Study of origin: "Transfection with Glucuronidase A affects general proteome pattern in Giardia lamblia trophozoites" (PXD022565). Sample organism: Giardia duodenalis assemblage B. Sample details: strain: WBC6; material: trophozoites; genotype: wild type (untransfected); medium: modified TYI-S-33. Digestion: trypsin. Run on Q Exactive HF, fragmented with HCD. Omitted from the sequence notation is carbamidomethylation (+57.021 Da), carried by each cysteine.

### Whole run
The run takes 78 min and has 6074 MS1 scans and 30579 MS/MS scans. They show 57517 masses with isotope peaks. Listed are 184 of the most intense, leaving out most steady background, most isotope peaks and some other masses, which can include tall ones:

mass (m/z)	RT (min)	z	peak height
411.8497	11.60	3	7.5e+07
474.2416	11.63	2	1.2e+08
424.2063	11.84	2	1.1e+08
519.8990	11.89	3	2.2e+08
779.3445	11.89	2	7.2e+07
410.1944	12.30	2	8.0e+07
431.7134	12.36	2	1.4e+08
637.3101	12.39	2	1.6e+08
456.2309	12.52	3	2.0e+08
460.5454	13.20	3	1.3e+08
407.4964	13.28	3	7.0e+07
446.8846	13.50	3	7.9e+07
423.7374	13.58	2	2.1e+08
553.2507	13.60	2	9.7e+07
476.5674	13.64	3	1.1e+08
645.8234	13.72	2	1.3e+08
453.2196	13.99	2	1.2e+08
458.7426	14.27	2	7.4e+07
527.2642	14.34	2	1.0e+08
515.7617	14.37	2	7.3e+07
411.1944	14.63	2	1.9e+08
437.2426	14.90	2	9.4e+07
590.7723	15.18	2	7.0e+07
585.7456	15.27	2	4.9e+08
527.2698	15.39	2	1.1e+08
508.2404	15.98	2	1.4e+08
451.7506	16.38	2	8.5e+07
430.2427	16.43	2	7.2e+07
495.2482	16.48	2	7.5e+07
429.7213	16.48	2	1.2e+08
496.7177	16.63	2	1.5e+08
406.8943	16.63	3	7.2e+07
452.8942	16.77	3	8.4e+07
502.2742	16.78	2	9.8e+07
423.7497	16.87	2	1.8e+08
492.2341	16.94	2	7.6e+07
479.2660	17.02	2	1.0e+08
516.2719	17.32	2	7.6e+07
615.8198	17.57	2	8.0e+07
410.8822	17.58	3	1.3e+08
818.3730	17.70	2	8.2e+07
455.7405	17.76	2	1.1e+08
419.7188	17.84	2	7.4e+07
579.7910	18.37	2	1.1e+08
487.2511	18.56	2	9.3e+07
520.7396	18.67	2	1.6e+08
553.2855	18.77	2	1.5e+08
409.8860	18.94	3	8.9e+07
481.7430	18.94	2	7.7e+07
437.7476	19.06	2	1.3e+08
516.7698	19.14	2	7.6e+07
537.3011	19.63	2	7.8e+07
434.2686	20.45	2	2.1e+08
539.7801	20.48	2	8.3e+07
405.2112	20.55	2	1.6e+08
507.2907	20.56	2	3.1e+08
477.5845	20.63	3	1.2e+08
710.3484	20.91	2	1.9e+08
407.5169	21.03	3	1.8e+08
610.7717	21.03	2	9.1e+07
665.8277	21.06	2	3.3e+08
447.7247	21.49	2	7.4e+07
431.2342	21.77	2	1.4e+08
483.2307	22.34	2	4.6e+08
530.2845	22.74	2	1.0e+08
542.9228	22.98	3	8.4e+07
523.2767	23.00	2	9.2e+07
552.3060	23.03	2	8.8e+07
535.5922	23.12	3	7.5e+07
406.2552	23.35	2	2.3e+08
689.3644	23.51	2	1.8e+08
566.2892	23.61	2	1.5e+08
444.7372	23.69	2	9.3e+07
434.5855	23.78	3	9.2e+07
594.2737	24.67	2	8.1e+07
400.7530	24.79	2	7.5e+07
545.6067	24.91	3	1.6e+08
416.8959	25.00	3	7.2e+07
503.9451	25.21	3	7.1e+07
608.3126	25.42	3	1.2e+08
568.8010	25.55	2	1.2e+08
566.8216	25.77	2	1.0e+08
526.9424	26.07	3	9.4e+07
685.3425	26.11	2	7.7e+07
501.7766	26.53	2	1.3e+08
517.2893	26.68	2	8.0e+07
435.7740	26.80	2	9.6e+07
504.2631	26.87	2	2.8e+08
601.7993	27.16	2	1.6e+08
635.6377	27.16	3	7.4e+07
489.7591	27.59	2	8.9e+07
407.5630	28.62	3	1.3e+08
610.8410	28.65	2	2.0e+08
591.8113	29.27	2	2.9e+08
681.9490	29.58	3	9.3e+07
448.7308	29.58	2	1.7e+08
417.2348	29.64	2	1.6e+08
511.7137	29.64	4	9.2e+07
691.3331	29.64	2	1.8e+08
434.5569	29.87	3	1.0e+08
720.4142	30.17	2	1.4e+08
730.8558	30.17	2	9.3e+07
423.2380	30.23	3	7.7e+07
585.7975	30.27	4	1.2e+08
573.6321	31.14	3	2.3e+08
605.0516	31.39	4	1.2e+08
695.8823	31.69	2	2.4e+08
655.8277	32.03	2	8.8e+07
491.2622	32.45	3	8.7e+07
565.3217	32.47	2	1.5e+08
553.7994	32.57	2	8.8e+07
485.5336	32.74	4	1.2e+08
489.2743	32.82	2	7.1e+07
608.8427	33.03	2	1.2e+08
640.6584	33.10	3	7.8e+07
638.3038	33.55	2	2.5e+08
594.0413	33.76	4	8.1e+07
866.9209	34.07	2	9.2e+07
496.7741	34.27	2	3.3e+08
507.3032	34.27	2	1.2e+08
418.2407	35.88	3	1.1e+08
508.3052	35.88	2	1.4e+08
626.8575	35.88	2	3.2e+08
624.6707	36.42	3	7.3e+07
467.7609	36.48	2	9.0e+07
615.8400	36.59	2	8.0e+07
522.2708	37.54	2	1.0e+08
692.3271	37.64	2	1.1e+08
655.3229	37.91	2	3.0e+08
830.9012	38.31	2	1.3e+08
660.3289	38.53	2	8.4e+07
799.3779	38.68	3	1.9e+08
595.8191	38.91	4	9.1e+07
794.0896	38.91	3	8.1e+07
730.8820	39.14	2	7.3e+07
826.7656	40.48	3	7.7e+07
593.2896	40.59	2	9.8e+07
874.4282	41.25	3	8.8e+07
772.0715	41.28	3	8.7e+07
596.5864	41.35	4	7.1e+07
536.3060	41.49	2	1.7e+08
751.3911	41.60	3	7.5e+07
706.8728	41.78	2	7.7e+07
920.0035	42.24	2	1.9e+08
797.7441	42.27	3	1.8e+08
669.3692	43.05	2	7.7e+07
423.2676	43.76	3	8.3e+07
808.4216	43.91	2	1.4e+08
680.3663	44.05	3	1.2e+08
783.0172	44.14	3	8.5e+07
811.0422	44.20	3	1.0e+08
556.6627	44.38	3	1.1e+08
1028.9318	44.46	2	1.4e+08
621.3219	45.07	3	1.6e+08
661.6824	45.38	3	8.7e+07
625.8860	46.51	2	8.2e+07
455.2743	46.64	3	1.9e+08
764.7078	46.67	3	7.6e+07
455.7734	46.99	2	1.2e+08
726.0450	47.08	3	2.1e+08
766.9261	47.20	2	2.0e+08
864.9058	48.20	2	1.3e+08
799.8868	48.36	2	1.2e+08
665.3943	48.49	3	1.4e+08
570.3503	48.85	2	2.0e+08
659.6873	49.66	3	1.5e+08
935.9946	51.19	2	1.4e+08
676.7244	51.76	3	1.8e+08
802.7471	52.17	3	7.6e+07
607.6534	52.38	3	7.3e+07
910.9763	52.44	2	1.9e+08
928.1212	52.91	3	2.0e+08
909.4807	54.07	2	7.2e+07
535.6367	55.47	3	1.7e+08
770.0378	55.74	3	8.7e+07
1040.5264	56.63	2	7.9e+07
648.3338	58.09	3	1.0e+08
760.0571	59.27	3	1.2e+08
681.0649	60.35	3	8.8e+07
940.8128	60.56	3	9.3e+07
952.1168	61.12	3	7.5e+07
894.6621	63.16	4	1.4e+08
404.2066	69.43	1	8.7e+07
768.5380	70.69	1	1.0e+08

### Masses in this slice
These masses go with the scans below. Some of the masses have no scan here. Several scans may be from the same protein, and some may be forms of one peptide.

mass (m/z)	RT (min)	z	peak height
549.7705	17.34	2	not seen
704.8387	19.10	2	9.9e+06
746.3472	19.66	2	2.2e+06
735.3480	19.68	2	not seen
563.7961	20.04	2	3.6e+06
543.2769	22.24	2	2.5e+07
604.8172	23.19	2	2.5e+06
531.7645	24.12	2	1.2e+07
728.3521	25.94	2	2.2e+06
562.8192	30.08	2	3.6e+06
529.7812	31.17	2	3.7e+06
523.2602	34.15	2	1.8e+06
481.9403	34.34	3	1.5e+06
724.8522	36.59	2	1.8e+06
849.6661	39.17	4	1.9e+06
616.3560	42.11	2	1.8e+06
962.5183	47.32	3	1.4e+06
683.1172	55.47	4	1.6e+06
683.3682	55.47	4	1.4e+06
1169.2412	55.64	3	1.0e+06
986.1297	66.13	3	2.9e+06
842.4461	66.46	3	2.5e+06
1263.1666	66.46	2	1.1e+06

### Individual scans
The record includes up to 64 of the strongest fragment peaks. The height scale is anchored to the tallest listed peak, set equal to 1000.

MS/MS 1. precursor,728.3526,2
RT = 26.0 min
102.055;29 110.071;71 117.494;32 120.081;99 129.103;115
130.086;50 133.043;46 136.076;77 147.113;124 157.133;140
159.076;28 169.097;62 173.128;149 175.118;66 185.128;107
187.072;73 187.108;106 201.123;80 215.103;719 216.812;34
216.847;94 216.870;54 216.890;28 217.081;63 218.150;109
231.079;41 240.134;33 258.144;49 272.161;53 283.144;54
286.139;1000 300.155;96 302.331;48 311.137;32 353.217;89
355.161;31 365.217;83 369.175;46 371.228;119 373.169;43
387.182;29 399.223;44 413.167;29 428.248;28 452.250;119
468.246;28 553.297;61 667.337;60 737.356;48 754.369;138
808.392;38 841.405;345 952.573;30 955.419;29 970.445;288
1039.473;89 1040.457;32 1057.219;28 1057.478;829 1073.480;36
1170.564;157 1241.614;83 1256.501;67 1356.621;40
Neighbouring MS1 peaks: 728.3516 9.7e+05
Plausible peptides:
  VDALSESSNTSFAK [very strong]
Interpreted peaks: [(147.113, "y1"), (218.150, "y2"), (365.217, "y3"), (452.250, "y4"), (553.297, "y5"), (667.337, "y6"), (754.369, "y7"), (841.405, "y8"), (970.445, "y9"), (1057.478, "y10"), (1170.564, "y11"), (1356.621, "y13"), (215.103, "b2"), (286.139, "b3"), (399.223, "b4"), (129.103, "y1-18"), (130.086, "y1-17"), (201.123, "y2-17"), (369.175, "y7-17^2"), (1039.473, "y10-18"), (1040.457, "y10-17"), (468.246, "b5-18"), (1073.480, "b11-18"), (187.108, "a2"), (258.144, "a3"), (371.228, "a4"), (157.133, "int AL-28"), (159.076, "int DA-28"), (185.128, "int AL"), (187.072, "int DA"), (217.081, "int SE"), (272.161, "int ALS"), (300.155, "int DAL"), (102.055, "immonium E"), (120.081, "immonium F")]

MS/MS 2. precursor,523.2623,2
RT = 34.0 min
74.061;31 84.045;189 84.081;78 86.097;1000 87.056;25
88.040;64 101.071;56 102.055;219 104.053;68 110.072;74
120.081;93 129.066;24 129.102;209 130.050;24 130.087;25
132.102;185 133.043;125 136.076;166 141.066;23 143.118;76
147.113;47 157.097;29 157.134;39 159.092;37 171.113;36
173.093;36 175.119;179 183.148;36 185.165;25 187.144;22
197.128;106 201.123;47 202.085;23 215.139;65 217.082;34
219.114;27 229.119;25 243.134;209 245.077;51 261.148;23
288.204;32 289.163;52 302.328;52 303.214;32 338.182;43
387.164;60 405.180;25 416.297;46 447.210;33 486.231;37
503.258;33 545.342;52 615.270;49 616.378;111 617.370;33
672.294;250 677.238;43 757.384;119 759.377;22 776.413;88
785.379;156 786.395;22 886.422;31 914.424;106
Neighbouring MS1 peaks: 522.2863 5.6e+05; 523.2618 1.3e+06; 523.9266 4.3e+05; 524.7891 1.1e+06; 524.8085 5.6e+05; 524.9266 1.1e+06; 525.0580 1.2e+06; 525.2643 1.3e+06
Plausible peptides:
  RDDVEGLEL [very strong]
Interpreted peaks: [(132.102, "y1"), (261.148, "y2"), (387.164, "b3"), (486.231, "b4"), (615.270, "b5"), (672.294, "b6"), (785.379, "b7"), (914.424, "b8"), (243.134, "y2-18"), (757.384, "a7"), (886.422, "a8"), (84.045, "immonium E-18"), (86.097, "immonium L/I"), (88.040, "immonium D"), (102.055, "immonium E")]

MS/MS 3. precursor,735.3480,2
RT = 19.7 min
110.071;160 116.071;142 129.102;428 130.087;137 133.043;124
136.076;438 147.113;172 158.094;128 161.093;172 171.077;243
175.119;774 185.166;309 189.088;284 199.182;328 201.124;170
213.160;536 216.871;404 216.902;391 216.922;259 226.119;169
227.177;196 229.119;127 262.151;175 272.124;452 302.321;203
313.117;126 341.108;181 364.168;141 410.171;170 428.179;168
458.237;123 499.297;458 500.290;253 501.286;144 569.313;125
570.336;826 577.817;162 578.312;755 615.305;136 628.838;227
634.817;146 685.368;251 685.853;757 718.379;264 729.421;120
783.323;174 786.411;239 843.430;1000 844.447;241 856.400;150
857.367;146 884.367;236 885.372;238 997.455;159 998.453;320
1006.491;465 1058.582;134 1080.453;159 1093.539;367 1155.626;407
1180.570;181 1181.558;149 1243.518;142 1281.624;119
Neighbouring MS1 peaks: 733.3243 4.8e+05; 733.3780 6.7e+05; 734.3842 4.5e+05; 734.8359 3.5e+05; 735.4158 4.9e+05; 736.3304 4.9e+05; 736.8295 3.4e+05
Plausible peptides:
  STTSSYGTDAPQVR [very strong]
Interpreted peaks: [(175.119, "y1"), (499.297, "y4"), (570.336, "y5"), (685.368, "y6"), (786.411, "y7"), (843.430, "y8"), (1006.491, "y9"), (1093.539, "y10"), (1180.570, "y11"), (1281.624, "y12"), (189.088, "b2"), (158.094, "y1-17"), (171.077, "b2-18"), (272.124, "b3-18"), (161.093, "a2"), (136.076, "immonium Y")]

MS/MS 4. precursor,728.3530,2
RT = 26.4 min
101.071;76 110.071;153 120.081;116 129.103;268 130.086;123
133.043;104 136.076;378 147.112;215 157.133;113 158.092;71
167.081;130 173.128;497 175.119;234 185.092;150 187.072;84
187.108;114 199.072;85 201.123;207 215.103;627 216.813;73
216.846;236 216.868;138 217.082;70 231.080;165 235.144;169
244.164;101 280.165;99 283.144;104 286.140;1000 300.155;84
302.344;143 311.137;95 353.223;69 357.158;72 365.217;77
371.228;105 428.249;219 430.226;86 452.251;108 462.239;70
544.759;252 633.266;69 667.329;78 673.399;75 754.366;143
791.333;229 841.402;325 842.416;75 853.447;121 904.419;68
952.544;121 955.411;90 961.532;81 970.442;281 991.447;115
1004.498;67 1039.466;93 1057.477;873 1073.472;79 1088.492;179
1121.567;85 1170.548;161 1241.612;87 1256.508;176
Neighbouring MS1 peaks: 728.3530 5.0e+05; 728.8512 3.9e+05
Same precursor as scan 1 and at about the same time. The peaks in common include scan 1's y3, y4, y6, y7, y8, y9, y10 and y11.
Plausible peptides:
  VDALSESSNTSFAK [very strong]
Interpreted peaks: [(147.112, "y1"), (365.217, "y3"), (452.251, "y4"), (667.329, "y6"), (754.366, "y7"), (841.402, "y8"), (970.442, "y9"), (1057.477, "y10"), (1170.548, "y11"), (1241.612, "y12"), (215.103, "b2"), (286.140, "b3"), (129.103, "y1-18"), (130.086, "y1-17"), (201.123, "y2-17"), (1039.466, "y10-18"), (1073.472, "b11-18"), (187.108, "a2"), (187.072, "int DA"), (199.072, "int SE-18"), (217.082, "int SE"), (300.155, "int DAL"), (120.081, "immonium F")]

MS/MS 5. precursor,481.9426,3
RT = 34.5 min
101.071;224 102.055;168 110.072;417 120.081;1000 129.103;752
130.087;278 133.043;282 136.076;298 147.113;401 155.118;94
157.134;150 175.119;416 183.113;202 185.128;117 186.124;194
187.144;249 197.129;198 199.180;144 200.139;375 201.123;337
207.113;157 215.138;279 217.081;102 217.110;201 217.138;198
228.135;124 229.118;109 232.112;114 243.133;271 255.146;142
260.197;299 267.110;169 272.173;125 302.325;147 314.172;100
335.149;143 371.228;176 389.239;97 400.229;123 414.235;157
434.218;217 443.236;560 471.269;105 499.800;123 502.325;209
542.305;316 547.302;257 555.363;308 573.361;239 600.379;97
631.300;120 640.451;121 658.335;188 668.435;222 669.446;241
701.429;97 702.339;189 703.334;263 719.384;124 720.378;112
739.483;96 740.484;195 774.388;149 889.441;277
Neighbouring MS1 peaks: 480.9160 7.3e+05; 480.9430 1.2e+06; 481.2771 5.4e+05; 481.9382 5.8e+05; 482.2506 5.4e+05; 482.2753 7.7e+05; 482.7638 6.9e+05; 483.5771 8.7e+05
Plausible peptides:
  GKIDLTDQAIELK [strong]
Interpreted peaks: [(147.113, "y1"), (260.197, "y2"), (389.239, "y3"), (502.325, "y4"), (573.361, "y5"), (186.124, "b2"), (414.235, "b4"), (129.103, "y1-18"), (130.087, "y1-17"), (371.228, "y3-18"), (101.071, "immonium Q"), (102.055, "immonium E")]
Probable second peptide in the scan: RLTIALACVGNPR (3+), giving y1 175.119, y2 272.173, y4 443.236, y5 542.305, b5 555.363, y6 702.339, b7 739.483

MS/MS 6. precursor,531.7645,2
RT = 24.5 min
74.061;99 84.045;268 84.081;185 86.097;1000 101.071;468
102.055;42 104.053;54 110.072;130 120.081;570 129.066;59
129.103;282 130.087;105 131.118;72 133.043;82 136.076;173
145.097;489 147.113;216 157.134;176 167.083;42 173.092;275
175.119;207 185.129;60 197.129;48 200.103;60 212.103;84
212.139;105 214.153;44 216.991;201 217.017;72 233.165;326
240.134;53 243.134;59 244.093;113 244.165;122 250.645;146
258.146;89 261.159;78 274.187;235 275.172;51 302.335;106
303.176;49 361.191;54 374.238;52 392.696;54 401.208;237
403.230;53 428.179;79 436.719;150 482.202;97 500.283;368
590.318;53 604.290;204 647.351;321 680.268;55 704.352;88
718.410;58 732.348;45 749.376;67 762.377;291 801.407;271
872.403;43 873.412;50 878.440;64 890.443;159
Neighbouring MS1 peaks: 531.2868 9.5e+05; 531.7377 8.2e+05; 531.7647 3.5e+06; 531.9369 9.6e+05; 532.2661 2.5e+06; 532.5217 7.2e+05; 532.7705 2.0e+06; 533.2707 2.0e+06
Plausible peptides:
  TAQDFPEVR [very strong]
Interpreted peaks: [(175.119, "y1"), (274.187, "y2"), (403.230, "y3"), (500.283, "y4"), (250.645, "y4^2"), (647.351, "y5"), (762.377, "y6"), (890.443, "y7"), (173.092, "b2"), (873.412, "y7-17"), (436.719, "y7-18^2"), (74.061, "a1"), (145.097, "a2"), (84.045, "immonium E-18"), (101.071, "immonium Q"), (102.055, "immonium E"), (120.081, "immonium F")]

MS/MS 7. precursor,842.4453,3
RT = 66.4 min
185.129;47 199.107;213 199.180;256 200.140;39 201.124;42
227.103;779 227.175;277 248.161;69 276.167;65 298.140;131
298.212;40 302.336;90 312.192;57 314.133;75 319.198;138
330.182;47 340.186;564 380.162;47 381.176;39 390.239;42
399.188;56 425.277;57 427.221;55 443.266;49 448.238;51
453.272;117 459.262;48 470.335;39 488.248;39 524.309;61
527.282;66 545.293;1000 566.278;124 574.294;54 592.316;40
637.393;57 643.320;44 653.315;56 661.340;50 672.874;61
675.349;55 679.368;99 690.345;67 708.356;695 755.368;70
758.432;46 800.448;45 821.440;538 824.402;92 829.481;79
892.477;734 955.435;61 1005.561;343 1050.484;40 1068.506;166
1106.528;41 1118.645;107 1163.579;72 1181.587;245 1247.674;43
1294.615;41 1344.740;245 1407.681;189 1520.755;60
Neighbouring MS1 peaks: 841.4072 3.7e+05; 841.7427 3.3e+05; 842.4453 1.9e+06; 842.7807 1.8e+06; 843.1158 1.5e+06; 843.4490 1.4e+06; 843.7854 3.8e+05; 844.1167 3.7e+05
Plausible peptides:
  ILYSFMSPELPELLALYPEATK [very strong]
Interpreted peaks: [(248.161, "y2"), (319.198, "y3"), (448.238, "y4"), (545.293, "y5"), (708.356, "y6"), (821.440, "y7"), (892.477, "y8"), (1005.561, "y9"), (1118.645, "y10"), (1344.740, "y12"), (672.874, "y12^2"), (227.175, "b2"), (390.239, "b3"), (1068.506, "b9"), (1181.587, "b10"), (1407.681, "b12"), (527.282, "y5-18"), (690.345, "y6-18"), (459.262, "b4-18"), (824.402, "b7-18"), (1163.579, "b10-18"), (199.180, "a2"), (185.129, "int LA"), (199.107, "int PE-28"), (227.103, "int PE"), (298.140, "int PEA"), (298.212, "int LLA"), (314.133, "int SPE"), (340.186, "int PEL"), (399.188, "int PEAT"), (427.221, "int SPEL"), (453.272, "int LPEL"), (524.309, "int PELLA"), (566.278, "int PELPE"), (637.393, "int PELLAL"), (679.368, "int PELPEL")]

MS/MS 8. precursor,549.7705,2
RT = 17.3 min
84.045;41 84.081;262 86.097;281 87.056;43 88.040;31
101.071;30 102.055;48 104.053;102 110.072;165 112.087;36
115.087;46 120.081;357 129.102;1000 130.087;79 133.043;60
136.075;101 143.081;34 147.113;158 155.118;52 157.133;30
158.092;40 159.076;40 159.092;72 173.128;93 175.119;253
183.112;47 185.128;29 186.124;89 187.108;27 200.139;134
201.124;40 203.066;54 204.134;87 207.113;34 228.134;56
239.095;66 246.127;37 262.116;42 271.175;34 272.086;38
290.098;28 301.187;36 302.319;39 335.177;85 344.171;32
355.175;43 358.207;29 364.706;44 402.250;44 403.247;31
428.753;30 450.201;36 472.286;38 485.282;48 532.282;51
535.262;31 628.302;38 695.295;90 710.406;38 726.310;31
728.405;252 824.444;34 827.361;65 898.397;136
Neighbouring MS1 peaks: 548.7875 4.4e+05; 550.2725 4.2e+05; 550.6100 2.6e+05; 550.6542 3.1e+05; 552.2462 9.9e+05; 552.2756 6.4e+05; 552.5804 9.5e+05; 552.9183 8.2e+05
Plausible peptides:
  AKATFEDMGK as its M+1 isotope [strong]
Interpreted peaks: [(147.113, "y1"), (204.134, "y2"), (335.177, "y3"), (450.201, "y4"), (726.310, "y6"), (827.361, "y7"), (898.397, "y8"), (200.139, "b2"), (271.175, "b3"), (129.102, "y1-18"), (130.087, "y1-17"), (186.124, "y2-18"), (187.108, "y2-17"), (183.112, "b2-17"), (301.187, "int KAT"), (84.045, "immonium E-18"), (84.081, "immonium K-17"), (88.040, "immonium D"), (102.055, "immonium E"), (104.053, "immonium M"), (120.081, "immonium F")]

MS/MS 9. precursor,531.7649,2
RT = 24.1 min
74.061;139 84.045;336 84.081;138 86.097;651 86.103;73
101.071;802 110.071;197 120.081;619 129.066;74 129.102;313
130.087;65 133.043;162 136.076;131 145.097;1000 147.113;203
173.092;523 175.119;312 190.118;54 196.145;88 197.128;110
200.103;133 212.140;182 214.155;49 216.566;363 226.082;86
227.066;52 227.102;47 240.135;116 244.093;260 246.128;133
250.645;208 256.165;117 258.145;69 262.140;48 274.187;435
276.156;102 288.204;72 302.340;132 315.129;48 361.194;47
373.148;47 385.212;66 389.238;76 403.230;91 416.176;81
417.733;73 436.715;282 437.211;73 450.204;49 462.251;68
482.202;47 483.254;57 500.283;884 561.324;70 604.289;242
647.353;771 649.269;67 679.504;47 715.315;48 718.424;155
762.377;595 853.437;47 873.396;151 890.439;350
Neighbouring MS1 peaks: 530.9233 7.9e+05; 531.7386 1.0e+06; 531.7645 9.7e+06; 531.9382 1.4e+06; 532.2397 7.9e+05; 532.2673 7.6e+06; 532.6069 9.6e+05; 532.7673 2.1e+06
Same precursor as scan 6 and at about the same time. The peaks in common include that scan's y1, y2, y3, y4, y4^2, y5, y6 and y7.
Plausible peptides:
  TAQDFPEVR [very strong]
Interpreted peaks: [(175.119, "y1"), (274.187, "y2"), (403.230, "y3"), (500.283, "y4"), (250.645, "y4^2"), (647.353, "y5"), (762.377, "y6"), (890.439, "y7"), (173.092, "b2"), (416.176, "b4"), (483.254, "y4-17"), (436.715, "y7-18^2"), (437.211, "y7-17^2"), (74.061, "a1"), (145.097, "a2"), (200.103, "int AQ"), (227.102, "int PE"), (244.093, "int QD"), (315.129, "int AQD"), (84.045, "immonium E-18"), (101.071, "immonium Q"), (120.081, "immonium F")]

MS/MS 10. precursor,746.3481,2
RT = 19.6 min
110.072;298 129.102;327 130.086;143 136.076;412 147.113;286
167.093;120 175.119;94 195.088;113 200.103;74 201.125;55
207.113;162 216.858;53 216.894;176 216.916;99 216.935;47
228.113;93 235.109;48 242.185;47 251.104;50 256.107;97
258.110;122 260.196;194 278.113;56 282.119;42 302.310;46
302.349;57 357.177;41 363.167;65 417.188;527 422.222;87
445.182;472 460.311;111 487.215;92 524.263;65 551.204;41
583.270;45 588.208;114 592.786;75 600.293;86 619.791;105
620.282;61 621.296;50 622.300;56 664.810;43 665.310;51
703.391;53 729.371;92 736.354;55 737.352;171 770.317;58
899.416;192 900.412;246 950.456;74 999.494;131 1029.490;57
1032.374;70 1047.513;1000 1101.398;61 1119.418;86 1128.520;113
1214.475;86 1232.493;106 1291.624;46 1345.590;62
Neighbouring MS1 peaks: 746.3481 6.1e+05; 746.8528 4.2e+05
Plausible peptides:
  YSGHPSQCDSILK [very strong]
Interpreted peaks: [(147.113, "y1"), (260.196, "y2"), (460.311, "y4"), (950.456, "y8"), (1047.513, "y9"), (524.263, "y9^2"), (592.786, "y10^2"), (621.296, "y11^2"), (664.810, "y12^2"), (251.104, "b2"), (445.182, "b4"), (1032.374, "b9"), (1119.418, "b10"), (1232.493, "b11"), (1345.590, "b12"), (129.102, "y1-18"), (130.086, "y1-17"), (242.185, "y2-18"), (1029.490, "y9-18"), (1101.398, "b10-18"), (551.204, "b10-18^2"), (1214.475, "b11-18"), (417.188, "a4"), (737.352, "parent-18^2"), (167.093, "int GH-28"), (195.088, "int GH"), (201.125, "int SI"), (282.119, "int SGH"), (588.208, "int PSQCD"), (110.072, "immonium H"), (136.076, "immonium Y"), (665.310, "y12^2 isotope")]

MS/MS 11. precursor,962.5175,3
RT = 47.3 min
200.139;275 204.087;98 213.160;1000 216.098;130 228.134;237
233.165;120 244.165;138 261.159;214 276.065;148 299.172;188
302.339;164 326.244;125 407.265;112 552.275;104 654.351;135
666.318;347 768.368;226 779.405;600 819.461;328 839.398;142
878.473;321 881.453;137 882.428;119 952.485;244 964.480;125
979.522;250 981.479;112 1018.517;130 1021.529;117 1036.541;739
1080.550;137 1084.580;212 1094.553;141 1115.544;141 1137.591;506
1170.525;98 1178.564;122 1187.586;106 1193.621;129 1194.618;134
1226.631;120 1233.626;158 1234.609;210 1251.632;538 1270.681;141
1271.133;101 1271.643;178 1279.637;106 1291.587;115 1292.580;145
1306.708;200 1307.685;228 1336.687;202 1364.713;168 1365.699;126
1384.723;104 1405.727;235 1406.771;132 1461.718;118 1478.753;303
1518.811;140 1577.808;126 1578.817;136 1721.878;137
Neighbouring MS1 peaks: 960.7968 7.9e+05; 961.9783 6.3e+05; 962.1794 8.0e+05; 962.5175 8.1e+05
Plausible peptides:
  VIIGQTLSGSHN[Deamidated]VVNLNTGTVINTFER as its M+1 isotope [moderate]
  VIIGQTLSGSHNVVNLNTGTVINTFER as its M+2 isotope [very weak]
Interpreted peaks, taking the likeliest candidate: [(552.275, "y4"), (666.318, "y5"), (779.405, "y6"), (878.473, "y7"), (979.522, "y8"), (1036.541, "y9"), (1137.591, "y10"), (1251.632, "y11"), (1364.713, "y12"), (1478.753, "y13"), (1577.808, "y14"), (1080.550, "y20^2"), (1187.586, "y22^2"), (1336.687, "y25^2"), (213.160, "b2"), (326.244, "b3"), (1307.685, "b13"), (654.351, "b13^2"), (1406.771, "b14"), (1018.517, "y9-18"), (1233.626, "y11-18"), (1234.609, "y11-17"), (1461.718, "y13-17"), (1271.133, "y24-18^2"), (1271.643, "y24-17^2"), (1384.723, "y26-17^2"), (200.139, "int NL-28"), (216.098, "int NT"), (228.134, "int NL"), (299.172, "int IGQ"), (1578.817, "y14 isotope")]

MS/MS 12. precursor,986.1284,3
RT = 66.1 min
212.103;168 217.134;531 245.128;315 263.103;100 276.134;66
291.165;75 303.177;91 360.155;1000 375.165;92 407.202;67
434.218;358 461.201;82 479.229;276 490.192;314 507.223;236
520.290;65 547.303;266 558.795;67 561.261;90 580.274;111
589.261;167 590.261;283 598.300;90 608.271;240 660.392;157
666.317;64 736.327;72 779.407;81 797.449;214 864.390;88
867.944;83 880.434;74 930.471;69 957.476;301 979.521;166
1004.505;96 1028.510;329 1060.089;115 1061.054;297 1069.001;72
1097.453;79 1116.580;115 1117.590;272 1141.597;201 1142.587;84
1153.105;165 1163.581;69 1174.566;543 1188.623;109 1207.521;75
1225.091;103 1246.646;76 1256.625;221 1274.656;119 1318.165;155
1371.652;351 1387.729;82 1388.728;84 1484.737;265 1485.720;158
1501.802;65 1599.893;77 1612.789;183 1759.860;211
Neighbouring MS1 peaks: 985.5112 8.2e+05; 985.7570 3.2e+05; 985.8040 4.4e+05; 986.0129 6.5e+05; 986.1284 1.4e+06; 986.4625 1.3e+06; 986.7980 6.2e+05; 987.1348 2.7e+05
Plausible peptides:
  PFDFTPNYDVFQLDDLACHLIMQR as its M+1 isotope [very strong]
Interpreted peaks: [(303.177, "y2"), (434.218, "y3"), (547.303, "y4"), (660.392, "y5"), (797.449, "y6"), (957.476, "y7"), (1028.510, "y8"), (1141.597, "y9"), (1256.625, "y10"), (1371.652, "y11"), (1484.737, "y12"), (1612.789, "y13"), (1759.860, "y14"), (880.434, "y14^2"), (1174.566, "y19^2"), (1225.091, "y20^2"), (245.128, "b2"), (360.155, "b3"), (507.223, "b4"), (608.271, "b5"), (1097.453, "b9"), (590.261, "b5-18"), (217.134, "a2"), (479.229, "a4"), (580.274, "a5"), (212.103, "int PN"), (263.103, "int FD"), (276.134, "int FQ"), (375.165, "int PNY"), (461.201, "int DFTP"), (490.192, "int PNYD"), (589.261, "int PNYDV"), (736.327, "int PNYDVF")]

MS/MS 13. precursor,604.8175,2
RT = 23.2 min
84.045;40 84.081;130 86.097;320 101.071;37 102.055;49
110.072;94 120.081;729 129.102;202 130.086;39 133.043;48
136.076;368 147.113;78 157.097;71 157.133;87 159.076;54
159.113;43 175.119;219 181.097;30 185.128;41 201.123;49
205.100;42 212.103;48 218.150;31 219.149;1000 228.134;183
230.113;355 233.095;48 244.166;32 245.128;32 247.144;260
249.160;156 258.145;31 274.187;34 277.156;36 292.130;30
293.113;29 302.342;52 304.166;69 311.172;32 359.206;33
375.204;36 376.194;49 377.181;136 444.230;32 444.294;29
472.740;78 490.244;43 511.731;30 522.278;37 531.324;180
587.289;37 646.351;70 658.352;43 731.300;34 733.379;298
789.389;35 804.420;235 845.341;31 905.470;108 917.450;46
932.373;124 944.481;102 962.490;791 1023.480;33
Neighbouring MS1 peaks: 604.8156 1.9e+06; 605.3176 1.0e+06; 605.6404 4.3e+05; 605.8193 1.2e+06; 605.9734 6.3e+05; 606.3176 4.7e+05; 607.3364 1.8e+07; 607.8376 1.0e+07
Plausible peptides:
  FVGTASDSAVVR [very strong]
Interpreted peaks: [(175.119, "y1"), (274.187, "y2"), (444.294, "y4"), (531.324, "y5"), (646.351, "y6"), (733.379, "y7"), (804.420, "y8"), (905.470, "y9"), (962.490, "y10"), (247.144, "b2"), (304.166, "b3"), (444.230, "y9-18^2"), (944.481, "y10-18"), (472.740, "y10-18^2"), (522.278, "y11-18^2"), (219.149, "a2"), (129.102, "int VG-28"), (157.097, "int VG"), (159.076, "int GT"), (212.103, "int GTA-18"), (230.113, "int GTA"), (258.145, "int VGT"), (120.081, "immonium F")]

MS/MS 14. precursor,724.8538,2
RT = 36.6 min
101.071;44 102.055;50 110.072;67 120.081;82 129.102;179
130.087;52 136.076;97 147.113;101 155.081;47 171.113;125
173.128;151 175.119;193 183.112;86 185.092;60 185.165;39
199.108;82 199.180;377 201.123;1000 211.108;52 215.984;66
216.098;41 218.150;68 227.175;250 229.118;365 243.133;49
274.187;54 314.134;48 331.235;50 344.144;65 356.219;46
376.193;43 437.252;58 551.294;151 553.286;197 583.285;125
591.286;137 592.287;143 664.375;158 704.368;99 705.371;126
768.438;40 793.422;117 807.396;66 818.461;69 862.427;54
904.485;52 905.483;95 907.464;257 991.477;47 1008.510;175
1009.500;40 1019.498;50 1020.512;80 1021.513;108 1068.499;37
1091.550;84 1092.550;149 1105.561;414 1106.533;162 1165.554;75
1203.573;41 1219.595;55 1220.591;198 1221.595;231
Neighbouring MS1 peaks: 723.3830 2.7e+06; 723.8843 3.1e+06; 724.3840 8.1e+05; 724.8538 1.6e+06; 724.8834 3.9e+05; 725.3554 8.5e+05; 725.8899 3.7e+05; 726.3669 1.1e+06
Plausible peptides:
  DIDPTNELNYVR [very strong]
Interpreted peaks: [(175.119, "y1"), (274.187, "y2"), (437.252, "y3"), (551.294, "y4"), (664.375, "y5"), (793.422, "y6"), (907.464, "y7"), (1008.510, "y8"), (1105.561, "y9"), (553.286, "y9^2"), (1220.591, "y10"), (229.118, "b2"), (344.144, "b3"), (991.477, "y8-17"), (1203.573, "y10-17"), (211.108, "b2-18"), (201.123, "a2"), (171.113, "int PT-28"), (199.108, "int PT"), (216.098, "int TN"), (243.133, "int EL"), (314.134, "int DPT"), (102.055, "immonium E"), (136.076, "immonium Y"), (1221.595, "y10 isotope")]

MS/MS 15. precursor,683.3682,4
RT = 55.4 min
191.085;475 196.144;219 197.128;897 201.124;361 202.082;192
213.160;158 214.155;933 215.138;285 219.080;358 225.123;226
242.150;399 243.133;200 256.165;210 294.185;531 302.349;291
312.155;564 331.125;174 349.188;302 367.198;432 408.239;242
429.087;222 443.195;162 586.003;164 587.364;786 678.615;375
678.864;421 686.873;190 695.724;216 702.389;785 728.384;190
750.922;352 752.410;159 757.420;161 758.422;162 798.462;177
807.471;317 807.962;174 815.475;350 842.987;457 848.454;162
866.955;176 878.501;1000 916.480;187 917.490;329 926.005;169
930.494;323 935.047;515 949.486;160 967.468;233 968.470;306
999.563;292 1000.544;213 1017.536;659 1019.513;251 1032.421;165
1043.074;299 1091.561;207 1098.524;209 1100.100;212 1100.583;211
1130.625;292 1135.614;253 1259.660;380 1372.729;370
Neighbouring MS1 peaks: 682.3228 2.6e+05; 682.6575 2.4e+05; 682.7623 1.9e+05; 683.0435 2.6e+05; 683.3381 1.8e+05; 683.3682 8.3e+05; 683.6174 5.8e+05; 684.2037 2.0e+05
Plausible peptides:
  QLSMANSEIAALKLEISDLDGNLKR as its M+1 isotope [very strong]
Interpreted peaks: [(587.364, "y5"), (294.185, "y5^2"), (702.389, "y6"), (815.475, "y7"), (408.239, "y7^2"), (930.494, "y8"), (1017.536, "y9"), (1130.625, "y10"), (1259.660, "y11"), (1372.729, "y12"), (686.873, "y12^2"), (750.922, "y13^2"), (807.471, "y14^2"), (842.987, "y15^2"), (878.501, "y16^2"), (586.003, "y16^3"), (935.047, "y17^2"), (999.563, "y18^2"), (1043.074, "y19^2"), (695.724, "y19^3"), (1100.100, "y20^2"), (1135.614, "y21^2"), (757.420, "y21^3"), (242.150, "b2"), (1100.583, "b21^2"), (798.462, "y7-17"), (225.123, "b2-17"), (312.155, "b3-17"), (443.195, "b4-17"), (1098.524, "b11-18"), (848.454, "b16-17^2"), (949.486, "b18-17^2"), (1091.561, "b21-18^2"), (214.155, "a2"), (678.615, "parent-18^4"), (678.864, "parent-17^4"), (191.085, "int SM-28"), (201.124, "int LS"), (202.082, "int NS"), (215.138, "int EI-28"), (219.080, "int SM"), (243.133, "int EI"), (256.165, "int IAA"), (331.125, "int NSE")]

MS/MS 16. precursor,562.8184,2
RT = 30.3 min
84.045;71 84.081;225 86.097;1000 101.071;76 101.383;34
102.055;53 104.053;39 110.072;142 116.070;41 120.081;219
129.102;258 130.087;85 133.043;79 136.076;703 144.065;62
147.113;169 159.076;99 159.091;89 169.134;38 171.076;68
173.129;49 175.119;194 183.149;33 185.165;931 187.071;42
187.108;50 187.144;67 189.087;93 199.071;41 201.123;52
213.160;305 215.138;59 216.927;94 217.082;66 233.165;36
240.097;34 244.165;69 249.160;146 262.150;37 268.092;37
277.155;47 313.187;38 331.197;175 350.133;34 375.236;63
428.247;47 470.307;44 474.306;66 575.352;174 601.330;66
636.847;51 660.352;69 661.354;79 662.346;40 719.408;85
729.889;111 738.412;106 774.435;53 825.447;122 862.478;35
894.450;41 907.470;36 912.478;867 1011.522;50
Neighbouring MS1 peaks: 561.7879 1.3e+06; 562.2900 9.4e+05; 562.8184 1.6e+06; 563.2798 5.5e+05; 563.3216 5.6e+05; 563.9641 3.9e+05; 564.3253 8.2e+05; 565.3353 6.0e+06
Plausible peptides:
  LVSSYTVLSR [very strong]
Interpreted peaks: [(175.119, "y1"), (262.150, "y2"), (375.236, "y3"), (474.306, "y4"), (575.352, "y5"), (738.412, "y6"), (825.447, "y7"), (912.478, "y8"), (213.160, "b2"), (185.165, "a2"), (173.129, "int TV-28"), (187.108, "int VS"), (201.123, "int TV"), (86.097, "immonium L/I"), (136.076, "immonium Y")]

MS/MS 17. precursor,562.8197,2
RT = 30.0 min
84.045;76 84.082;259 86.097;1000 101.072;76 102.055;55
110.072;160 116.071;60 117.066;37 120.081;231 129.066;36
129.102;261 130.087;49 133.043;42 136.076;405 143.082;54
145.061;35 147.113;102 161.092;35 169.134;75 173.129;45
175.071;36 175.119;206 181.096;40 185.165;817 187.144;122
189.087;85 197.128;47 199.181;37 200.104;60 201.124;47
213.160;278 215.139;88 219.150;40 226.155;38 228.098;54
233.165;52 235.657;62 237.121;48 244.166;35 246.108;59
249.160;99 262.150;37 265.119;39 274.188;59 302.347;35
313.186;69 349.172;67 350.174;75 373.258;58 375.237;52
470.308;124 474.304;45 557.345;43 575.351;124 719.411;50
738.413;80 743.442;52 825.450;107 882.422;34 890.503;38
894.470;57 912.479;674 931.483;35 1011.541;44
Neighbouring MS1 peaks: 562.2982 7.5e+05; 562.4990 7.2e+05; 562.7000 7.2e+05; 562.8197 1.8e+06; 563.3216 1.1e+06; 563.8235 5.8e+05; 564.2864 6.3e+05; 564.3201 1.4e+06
Same precursor as scan 16 and at about the same time. The peaks in common include that scan's y1, y2, y3, y4, y5, y6, y7 and y8.
Plausible peptides:
  LVSSYTVLSR [very strong]
Interpreted peaks: [(175.119, "y1"), (262.150, "y2"), (375.237, "y3"), (474.304, "y4"), (575.351, "y5"), (738.413, "y6"), (825.450, "y7"), (912.479, "y8"), (1011.541, "y9"), (213.160, "b2"), (557.345, "y5-18"), (894.470, "y8-18"), (185.165, "a2"), (173.129, "int TV-28"), (175.071, "int SS"), (201.124, "int TV"), (237.121, "int YT-28"), (265.119, "int YT"), (86.097, "immonium L/I"), (136.076, "immonium Y")]

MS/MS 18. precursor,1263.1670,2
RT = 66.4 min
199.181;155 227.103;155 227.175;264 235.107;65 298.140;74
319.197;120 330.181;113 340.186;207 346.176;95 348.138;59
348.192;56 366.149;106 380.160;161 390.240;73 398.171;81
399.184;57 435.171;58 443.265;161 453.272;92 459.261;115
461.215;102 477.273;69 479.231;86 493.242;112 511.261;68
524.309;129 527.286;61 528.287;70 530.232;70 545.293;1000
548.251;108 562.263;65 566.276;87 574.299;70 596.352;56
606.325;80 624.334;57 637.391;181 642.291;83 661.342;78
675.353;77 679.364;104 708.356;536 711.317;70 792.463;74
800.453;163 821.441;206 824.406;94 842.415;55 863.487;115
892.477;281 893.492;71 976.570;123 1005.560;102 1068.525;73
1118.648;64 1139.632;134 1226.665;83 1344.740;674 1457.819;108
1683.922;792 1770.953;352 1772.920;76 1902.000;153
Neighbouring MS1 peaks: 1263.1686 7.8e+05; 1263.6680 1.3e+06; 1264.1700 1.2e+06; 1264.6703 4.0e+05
The same neutral mass as scan 7, in a different charge state and at about the same time. The peaks in common include scan 7's y3, y5, y6, y7, y8, y9, y10 and y12.
Plausible peptides:
  ILYSFMSPELPELLALYPEATK [very strong]
Interpreted peaks: [(319.197, "y3"), (545.293, "y5"), (708.356, "y6"), (821.441, "y7"), (892.477, "y8"), (1005.560, "y9"), (1118.648, "y10"), (1344.740, "y12"), (1457.819, "y13"), (1683.922, "y15"), (1770.953, "y16"), (1902.000, "y17"), (227.175, "b2"), (390.240, "b3"), (477.273, "b4"), (624.334, "b5"), (842.415, "b7"), (527.286, "y5-18"), (459.261, "b4-18"), (606.325, "b5-18"), (824.406, "b7-18"), (199.181, "a2"), (227.103, "int PE"), (235.107, "int SF"), (298.140, "int PEA"), (340.186, "int PEL"), (348.138, "int SFM-18"), (348.192, "int ALY"), (366.149, "int SFM"), (380.160, "int YSF-18"), (398.171, "int YSF"), (453.272, "int LPEL"), (524.309, "int PELLA"), (637.391, "int PELLAL"), (679.364, "int PELPEL")]

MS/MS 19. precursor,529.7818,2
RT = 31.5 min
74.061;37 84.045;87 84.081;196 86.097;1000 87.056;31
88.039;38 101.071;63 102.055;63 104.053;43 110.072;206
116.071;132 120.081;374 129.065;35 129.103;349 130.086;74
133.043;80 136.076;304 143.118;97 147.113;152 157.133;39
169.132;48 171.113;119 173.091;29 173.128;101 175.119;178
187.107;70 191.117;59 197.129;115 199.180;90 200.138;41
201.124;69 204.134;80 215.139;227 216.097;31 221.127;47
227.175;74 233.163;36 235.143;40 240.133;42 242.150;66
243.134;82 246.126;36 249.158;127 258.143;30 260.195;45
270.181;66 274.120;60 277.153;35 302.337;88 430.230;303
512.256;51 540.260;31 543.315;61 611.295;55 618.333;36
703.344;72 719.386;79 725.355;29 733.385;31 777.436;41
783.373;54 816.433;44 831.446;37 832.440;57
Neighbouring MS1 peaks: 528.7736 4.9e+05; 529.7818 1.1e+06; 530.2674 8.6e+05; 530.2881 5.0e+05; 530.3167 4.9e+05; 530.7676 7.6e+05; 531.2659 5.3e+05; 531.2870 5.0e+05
Plausible peptides:
  EIICIPEGK [very strong]
Interpreted peaks: [(147.113, "y1"), (204.134, "y2"), (430.230, "y4"), (543.315, "y5"), (703.344, "y6"), (816.433, "y7"), (243.134, "b2"), (129.103, "y1-18"), (130.086, "y1-17"), (187.107, "y2-17"), (102.055, "a1"), (215.139, "a2"), (84.045, "immonium E-18"), (84.081, "immonium K-17"), (86.097, "immonium L/I"), (133.043, "immonium C(cam)")]

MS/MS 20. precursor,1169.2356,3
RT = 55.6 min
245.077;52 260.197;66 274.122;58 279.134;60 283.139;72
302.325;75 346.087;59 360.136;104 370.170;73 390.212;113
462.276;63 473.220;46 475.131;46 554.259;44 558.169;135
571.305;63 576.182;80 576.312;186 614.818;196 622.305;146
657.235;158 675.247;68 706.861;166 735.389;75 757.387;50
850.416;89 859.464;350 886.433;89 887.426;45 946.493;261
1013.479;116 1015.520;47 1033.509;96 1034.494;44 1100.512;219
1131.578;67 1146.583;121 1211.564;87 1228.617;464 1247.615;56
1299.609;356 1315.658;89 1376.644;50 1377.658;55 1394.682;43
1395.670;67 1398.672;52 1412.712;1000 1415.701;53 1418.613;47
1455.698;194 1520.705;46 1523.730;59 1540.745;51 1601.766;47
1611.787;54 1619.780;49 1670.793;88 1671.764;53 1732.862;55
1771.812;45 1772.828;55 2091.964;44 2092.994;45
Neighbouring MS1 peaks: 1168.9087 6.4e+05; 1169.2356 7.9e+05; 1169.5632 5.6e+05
Plausible peptides:
  VKDDIWEFLTEGSVICAQ[Deamidated]PSPGQSPSVSVTNR as its M+1 isotope [moderate]
  VKDDIWEFLTEGSVICAQPSPGQSPSVSVTNR as its M+2 isotope [very weak]
Interpreted peaks, taking the likeliest candidate: [(390.212, "y3"), (576.312, "y5"), (859.464, "y8"), (946.493, "y9"), (1131.578, "y11"), (1228.617, "y12"), (614.818, "y12^2"), (1315.658, "y13"), (1412.712, "y14"), (706.861, "y14^2"), (1772.828, "y17"), (571.305, "b5"), (757.387, "b6"), (886.433, "b7"), (1033.509, "b8"), (1146.583, "b9"), (1247.615, "b10"), (1619.780, "b14"), (1732.862, "b15"), (2092.994, "b18"), (1395.670, "y14-17"), (1523.730, "y15-18"), (1415.701, "b12-18"), (1601.766, "b14-18"), (274.122, "int IC"), (283.139, "int PGQ"), (370.170, "int SPGQ"), (554.259, "int PSPGQS")]

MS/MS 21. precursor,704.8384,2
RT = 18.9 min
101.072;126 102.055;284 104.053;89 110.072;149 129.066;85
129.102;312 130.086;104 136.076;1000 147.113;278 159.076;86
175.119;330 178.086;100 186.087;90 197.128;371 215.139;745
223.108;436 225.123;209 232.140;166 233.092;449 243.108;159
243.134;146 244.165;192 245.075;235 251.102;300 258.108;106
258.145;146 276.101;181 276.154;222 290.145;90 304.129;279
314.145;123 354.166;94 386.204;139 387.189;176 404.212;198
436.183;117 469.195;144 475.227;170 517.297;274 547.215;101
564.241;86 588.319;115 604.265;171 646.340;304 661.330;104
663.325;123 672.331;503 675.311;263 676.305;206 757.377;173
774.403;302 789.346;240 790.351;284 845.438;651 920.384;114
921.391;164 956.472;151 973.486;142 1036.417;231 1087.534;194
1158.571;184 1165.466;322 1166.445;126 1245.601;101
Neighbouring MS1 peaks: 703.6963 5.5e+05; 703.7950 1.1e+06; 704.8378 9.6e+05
Plausible peptides:
  YSANQAQELQEK [very strong]
Interpreted peaks: [(147.113, "y1"), (276.154, "y2"), (404.212, "y3"), (517.297, "y4"), (646.340, "y5"), (774.403, "y6"), (845.438, "y7"), (973.486, "y8"), (1087.534, "y9"), (1158.571, "y10"), (1245.601, "y11"), (251.102, "b2"), (436.183, "b4"), (564.241, "b5"), (129.102, "y1-18"), (130.086, "y1-17"), (258.145, "y2-18"), (386.204, "y3-18"), (387.189, "y3-17"), (757.377, "y6-17"), (956.472, "y8-17"), (233.092, "b2-18"), (304.129, "b3-18"), (547.215, "b5-17"), (223.108, "a2"), (159.076, "int SA"), (186.087, "int AN"), (243.108, "int NQ"), (258.108, "int QE"), (314.145, "int ANQ"), (101.072, "immonium Q"), (102.055, "immonium E"), (136.076, "immonium Y")]
Probable second peptide in the scan: EIEDMNAENEGR (2+), giving y1 175.119, y2 232.140, b2 243.134, y4 475.227, y5 604.265, y7 789.346, y8 920.384

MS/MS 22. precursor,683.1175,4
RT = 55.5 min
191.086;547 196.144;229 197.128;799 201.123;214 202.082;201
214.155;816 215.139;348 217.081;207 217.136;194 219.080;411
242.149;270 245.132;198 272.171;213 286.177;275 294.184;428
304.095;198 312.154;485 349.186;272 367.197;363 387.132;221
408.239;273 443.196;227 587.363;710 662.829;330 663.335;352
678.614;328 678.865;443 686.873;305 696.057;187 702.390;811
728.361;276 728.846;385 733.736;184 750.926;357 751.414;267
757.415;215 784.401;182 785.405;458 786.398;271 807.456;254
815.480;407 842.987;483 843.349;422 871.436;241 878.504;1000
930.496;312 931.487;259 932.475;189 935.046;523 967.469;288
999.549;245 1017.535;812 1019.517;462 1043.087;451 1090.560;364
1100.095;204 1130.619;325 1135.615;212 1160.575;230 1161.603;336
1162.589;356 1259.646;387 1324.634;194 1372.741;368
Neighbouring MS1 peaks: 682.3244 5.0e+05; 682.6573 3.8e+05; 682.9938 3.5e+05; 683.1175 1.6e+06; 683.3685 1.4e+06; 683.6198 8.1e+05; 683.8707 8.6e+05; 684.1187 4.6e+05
Plausible peptides:
  QLSMANSEIAALKLEISDLDGNLKR [very strong]
Interpreted peaks: [(587.363, "y5"), (294.184, "y5^2"), (702.390, "y6"), (815.480, "y7"), (408.239, "y7^2"), (930.496, "y8"), (1017.535, "y9"), (1130.619, "y10"), (1259.646, "y11"), (1372.741, "y12"), (686.873, "y12^2"), (750.926, "y13^2"), (807.456, "y14^2"), (842.987, "y15^2"), (878.504, "y16^2"), (935.046, "y17^2"), (999.549, "y18^2"), (1043.087, "y19^2"), (1100.095, "y20^2"), (733.736, "y20^3"), (1135.615, "y21^2"), (757.415, "y21^3"), (242.149, "b2"), (312.154, "b3-17"), (443.196, "b4-17"), (214.155, "a2"), (678.614, "parent-18^4"), (678.865, "parent-17^4"), (191.086, "int SM-28"), (201.123, "int LS"), (202.082, "int NS"), (217.081, "int SE"), (219.080, "int SM")]

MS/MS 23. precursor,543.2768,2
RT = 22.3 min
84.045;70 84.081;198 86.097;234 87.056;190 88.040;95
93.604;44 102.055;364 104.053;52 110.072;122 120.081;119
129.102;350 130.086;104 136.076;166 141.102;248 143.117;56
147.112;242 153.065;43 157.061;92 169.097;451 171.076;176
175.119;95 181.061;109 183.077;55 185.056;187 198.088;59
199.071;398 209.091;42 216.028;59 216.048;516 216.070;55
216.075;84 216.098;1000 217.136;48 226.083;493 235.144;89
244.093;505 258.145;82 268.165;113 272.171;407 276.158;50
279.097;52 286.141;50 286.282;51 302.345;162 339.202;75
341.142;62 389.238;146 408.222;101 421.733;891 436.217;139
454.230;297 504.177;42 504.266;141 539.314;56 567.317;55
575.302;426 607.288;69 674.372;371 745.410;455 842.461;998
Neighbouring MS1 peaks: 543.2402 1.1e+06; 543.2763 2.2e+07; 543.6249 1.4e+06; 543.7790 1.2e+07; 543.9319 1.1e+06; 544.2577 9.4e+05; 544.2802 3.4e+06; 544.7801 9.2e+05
Plausible peptides:
  NEPAVADIEK [very strong]
Interpreted peaks: [(147.112, "y1"), (276.158, "y2"), (389.238, "y3"), (504.266, "y4"), (575.302, "y5"), (674.372, "y6"), (745.410, "y7"), (842.461, "y8"), (421.733, "y8^2"), (244.093, "b2"), (341.142, "b3"), (129.102, "y1-18"), (130.086, "y1-17"), (258.145, "y2-18"), (226.083, "b2-18"), (87.056, "a1"), (216.098, "a2"), (141.102, "int PA-28"), (169.097, "int PA"), (268.165, "int PAV"), (286.141, "int VAD"), (339.202, "int PAVA"), (454.230, "int PAVAD"), (84.045, "immonium E-18"), (84.081, "immonium K-17"), (86.097, "immonium L/I"), (88.040, "immonium D"), (102.055, "immonium E")]

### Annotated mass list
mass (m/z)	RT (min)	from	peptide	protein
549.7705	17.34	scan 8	AKATFEDMGK as its M+1 isotope	-
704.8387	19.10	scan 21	YSANQAQELQEK	-
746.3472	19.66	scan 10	YSGHPSQCDSILK	-
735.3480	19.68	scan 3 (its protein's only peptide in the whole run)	STTSSYGTDAPQVR	Kinase/ CAMKK/ Serine/threonine protein kinase (A0A132P087) (rests on one peptide)
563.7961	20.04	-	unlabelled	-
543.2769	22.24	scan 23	NEPAVADIEK	-
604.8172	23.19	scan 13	FVGTASDSAVVR	-
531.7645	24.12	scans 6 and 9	TAQDFPEVR	-
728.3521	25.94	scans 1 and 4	VDALSESSNTSFAK	-
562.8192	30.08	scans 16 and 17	LVSSYTVLSR	Dynein light chain/ roadblock/LC7 domain (A0A132NPX0)
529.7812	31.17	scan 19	EIICIPEGK	Dynein light chain/ roadblock/LC7 domain (A0A132NPX0)
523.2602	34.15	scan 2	RDDVEGLEL	-
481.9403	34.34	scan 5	GKIDLTDQAIELK	-
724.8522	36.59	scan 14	DIDPTNELNYVR	Dynein light chain/ roadblock/LC7 domain (A0A132NPX0)
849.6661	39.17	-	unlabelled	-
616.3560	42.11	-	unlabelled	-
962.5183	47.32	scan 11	VIIGQTLSGSHN[Deamidated]VVNLNTGTVINTFER as its M+1 isotope (uncertain)	-
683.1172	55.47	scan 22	QLSMANSEIAALKLEISDLDGNLKR	-
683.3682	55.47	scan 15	QLSMANSEIAALKLEISDLDGNLKR as its M+1 isotope	-
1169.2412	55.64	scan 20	VKDDIWEFLTEGSVICAQ[Deamidated]PSPGQSPSVSVTNR as its M+1 isotope (uncertain)	-
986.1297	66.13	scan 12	PFDFTPNYDVFQLDDLACHLIMQR as its M+1 isotope	-
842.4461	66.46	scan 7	ILYSFMSPELPELLALYPEATK	-
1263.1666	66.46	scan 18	ILYSFMSPELPELLALYPEATK	-

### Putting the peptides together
- Scans 14, 16, 17 and 19: 3 peptides of Dynein light chain/ roadblock/LC7 domain (QR46_3873, A0A132NPX0). These scans cover residues 22-31, 36-47 and 54-62 of its 77 residues.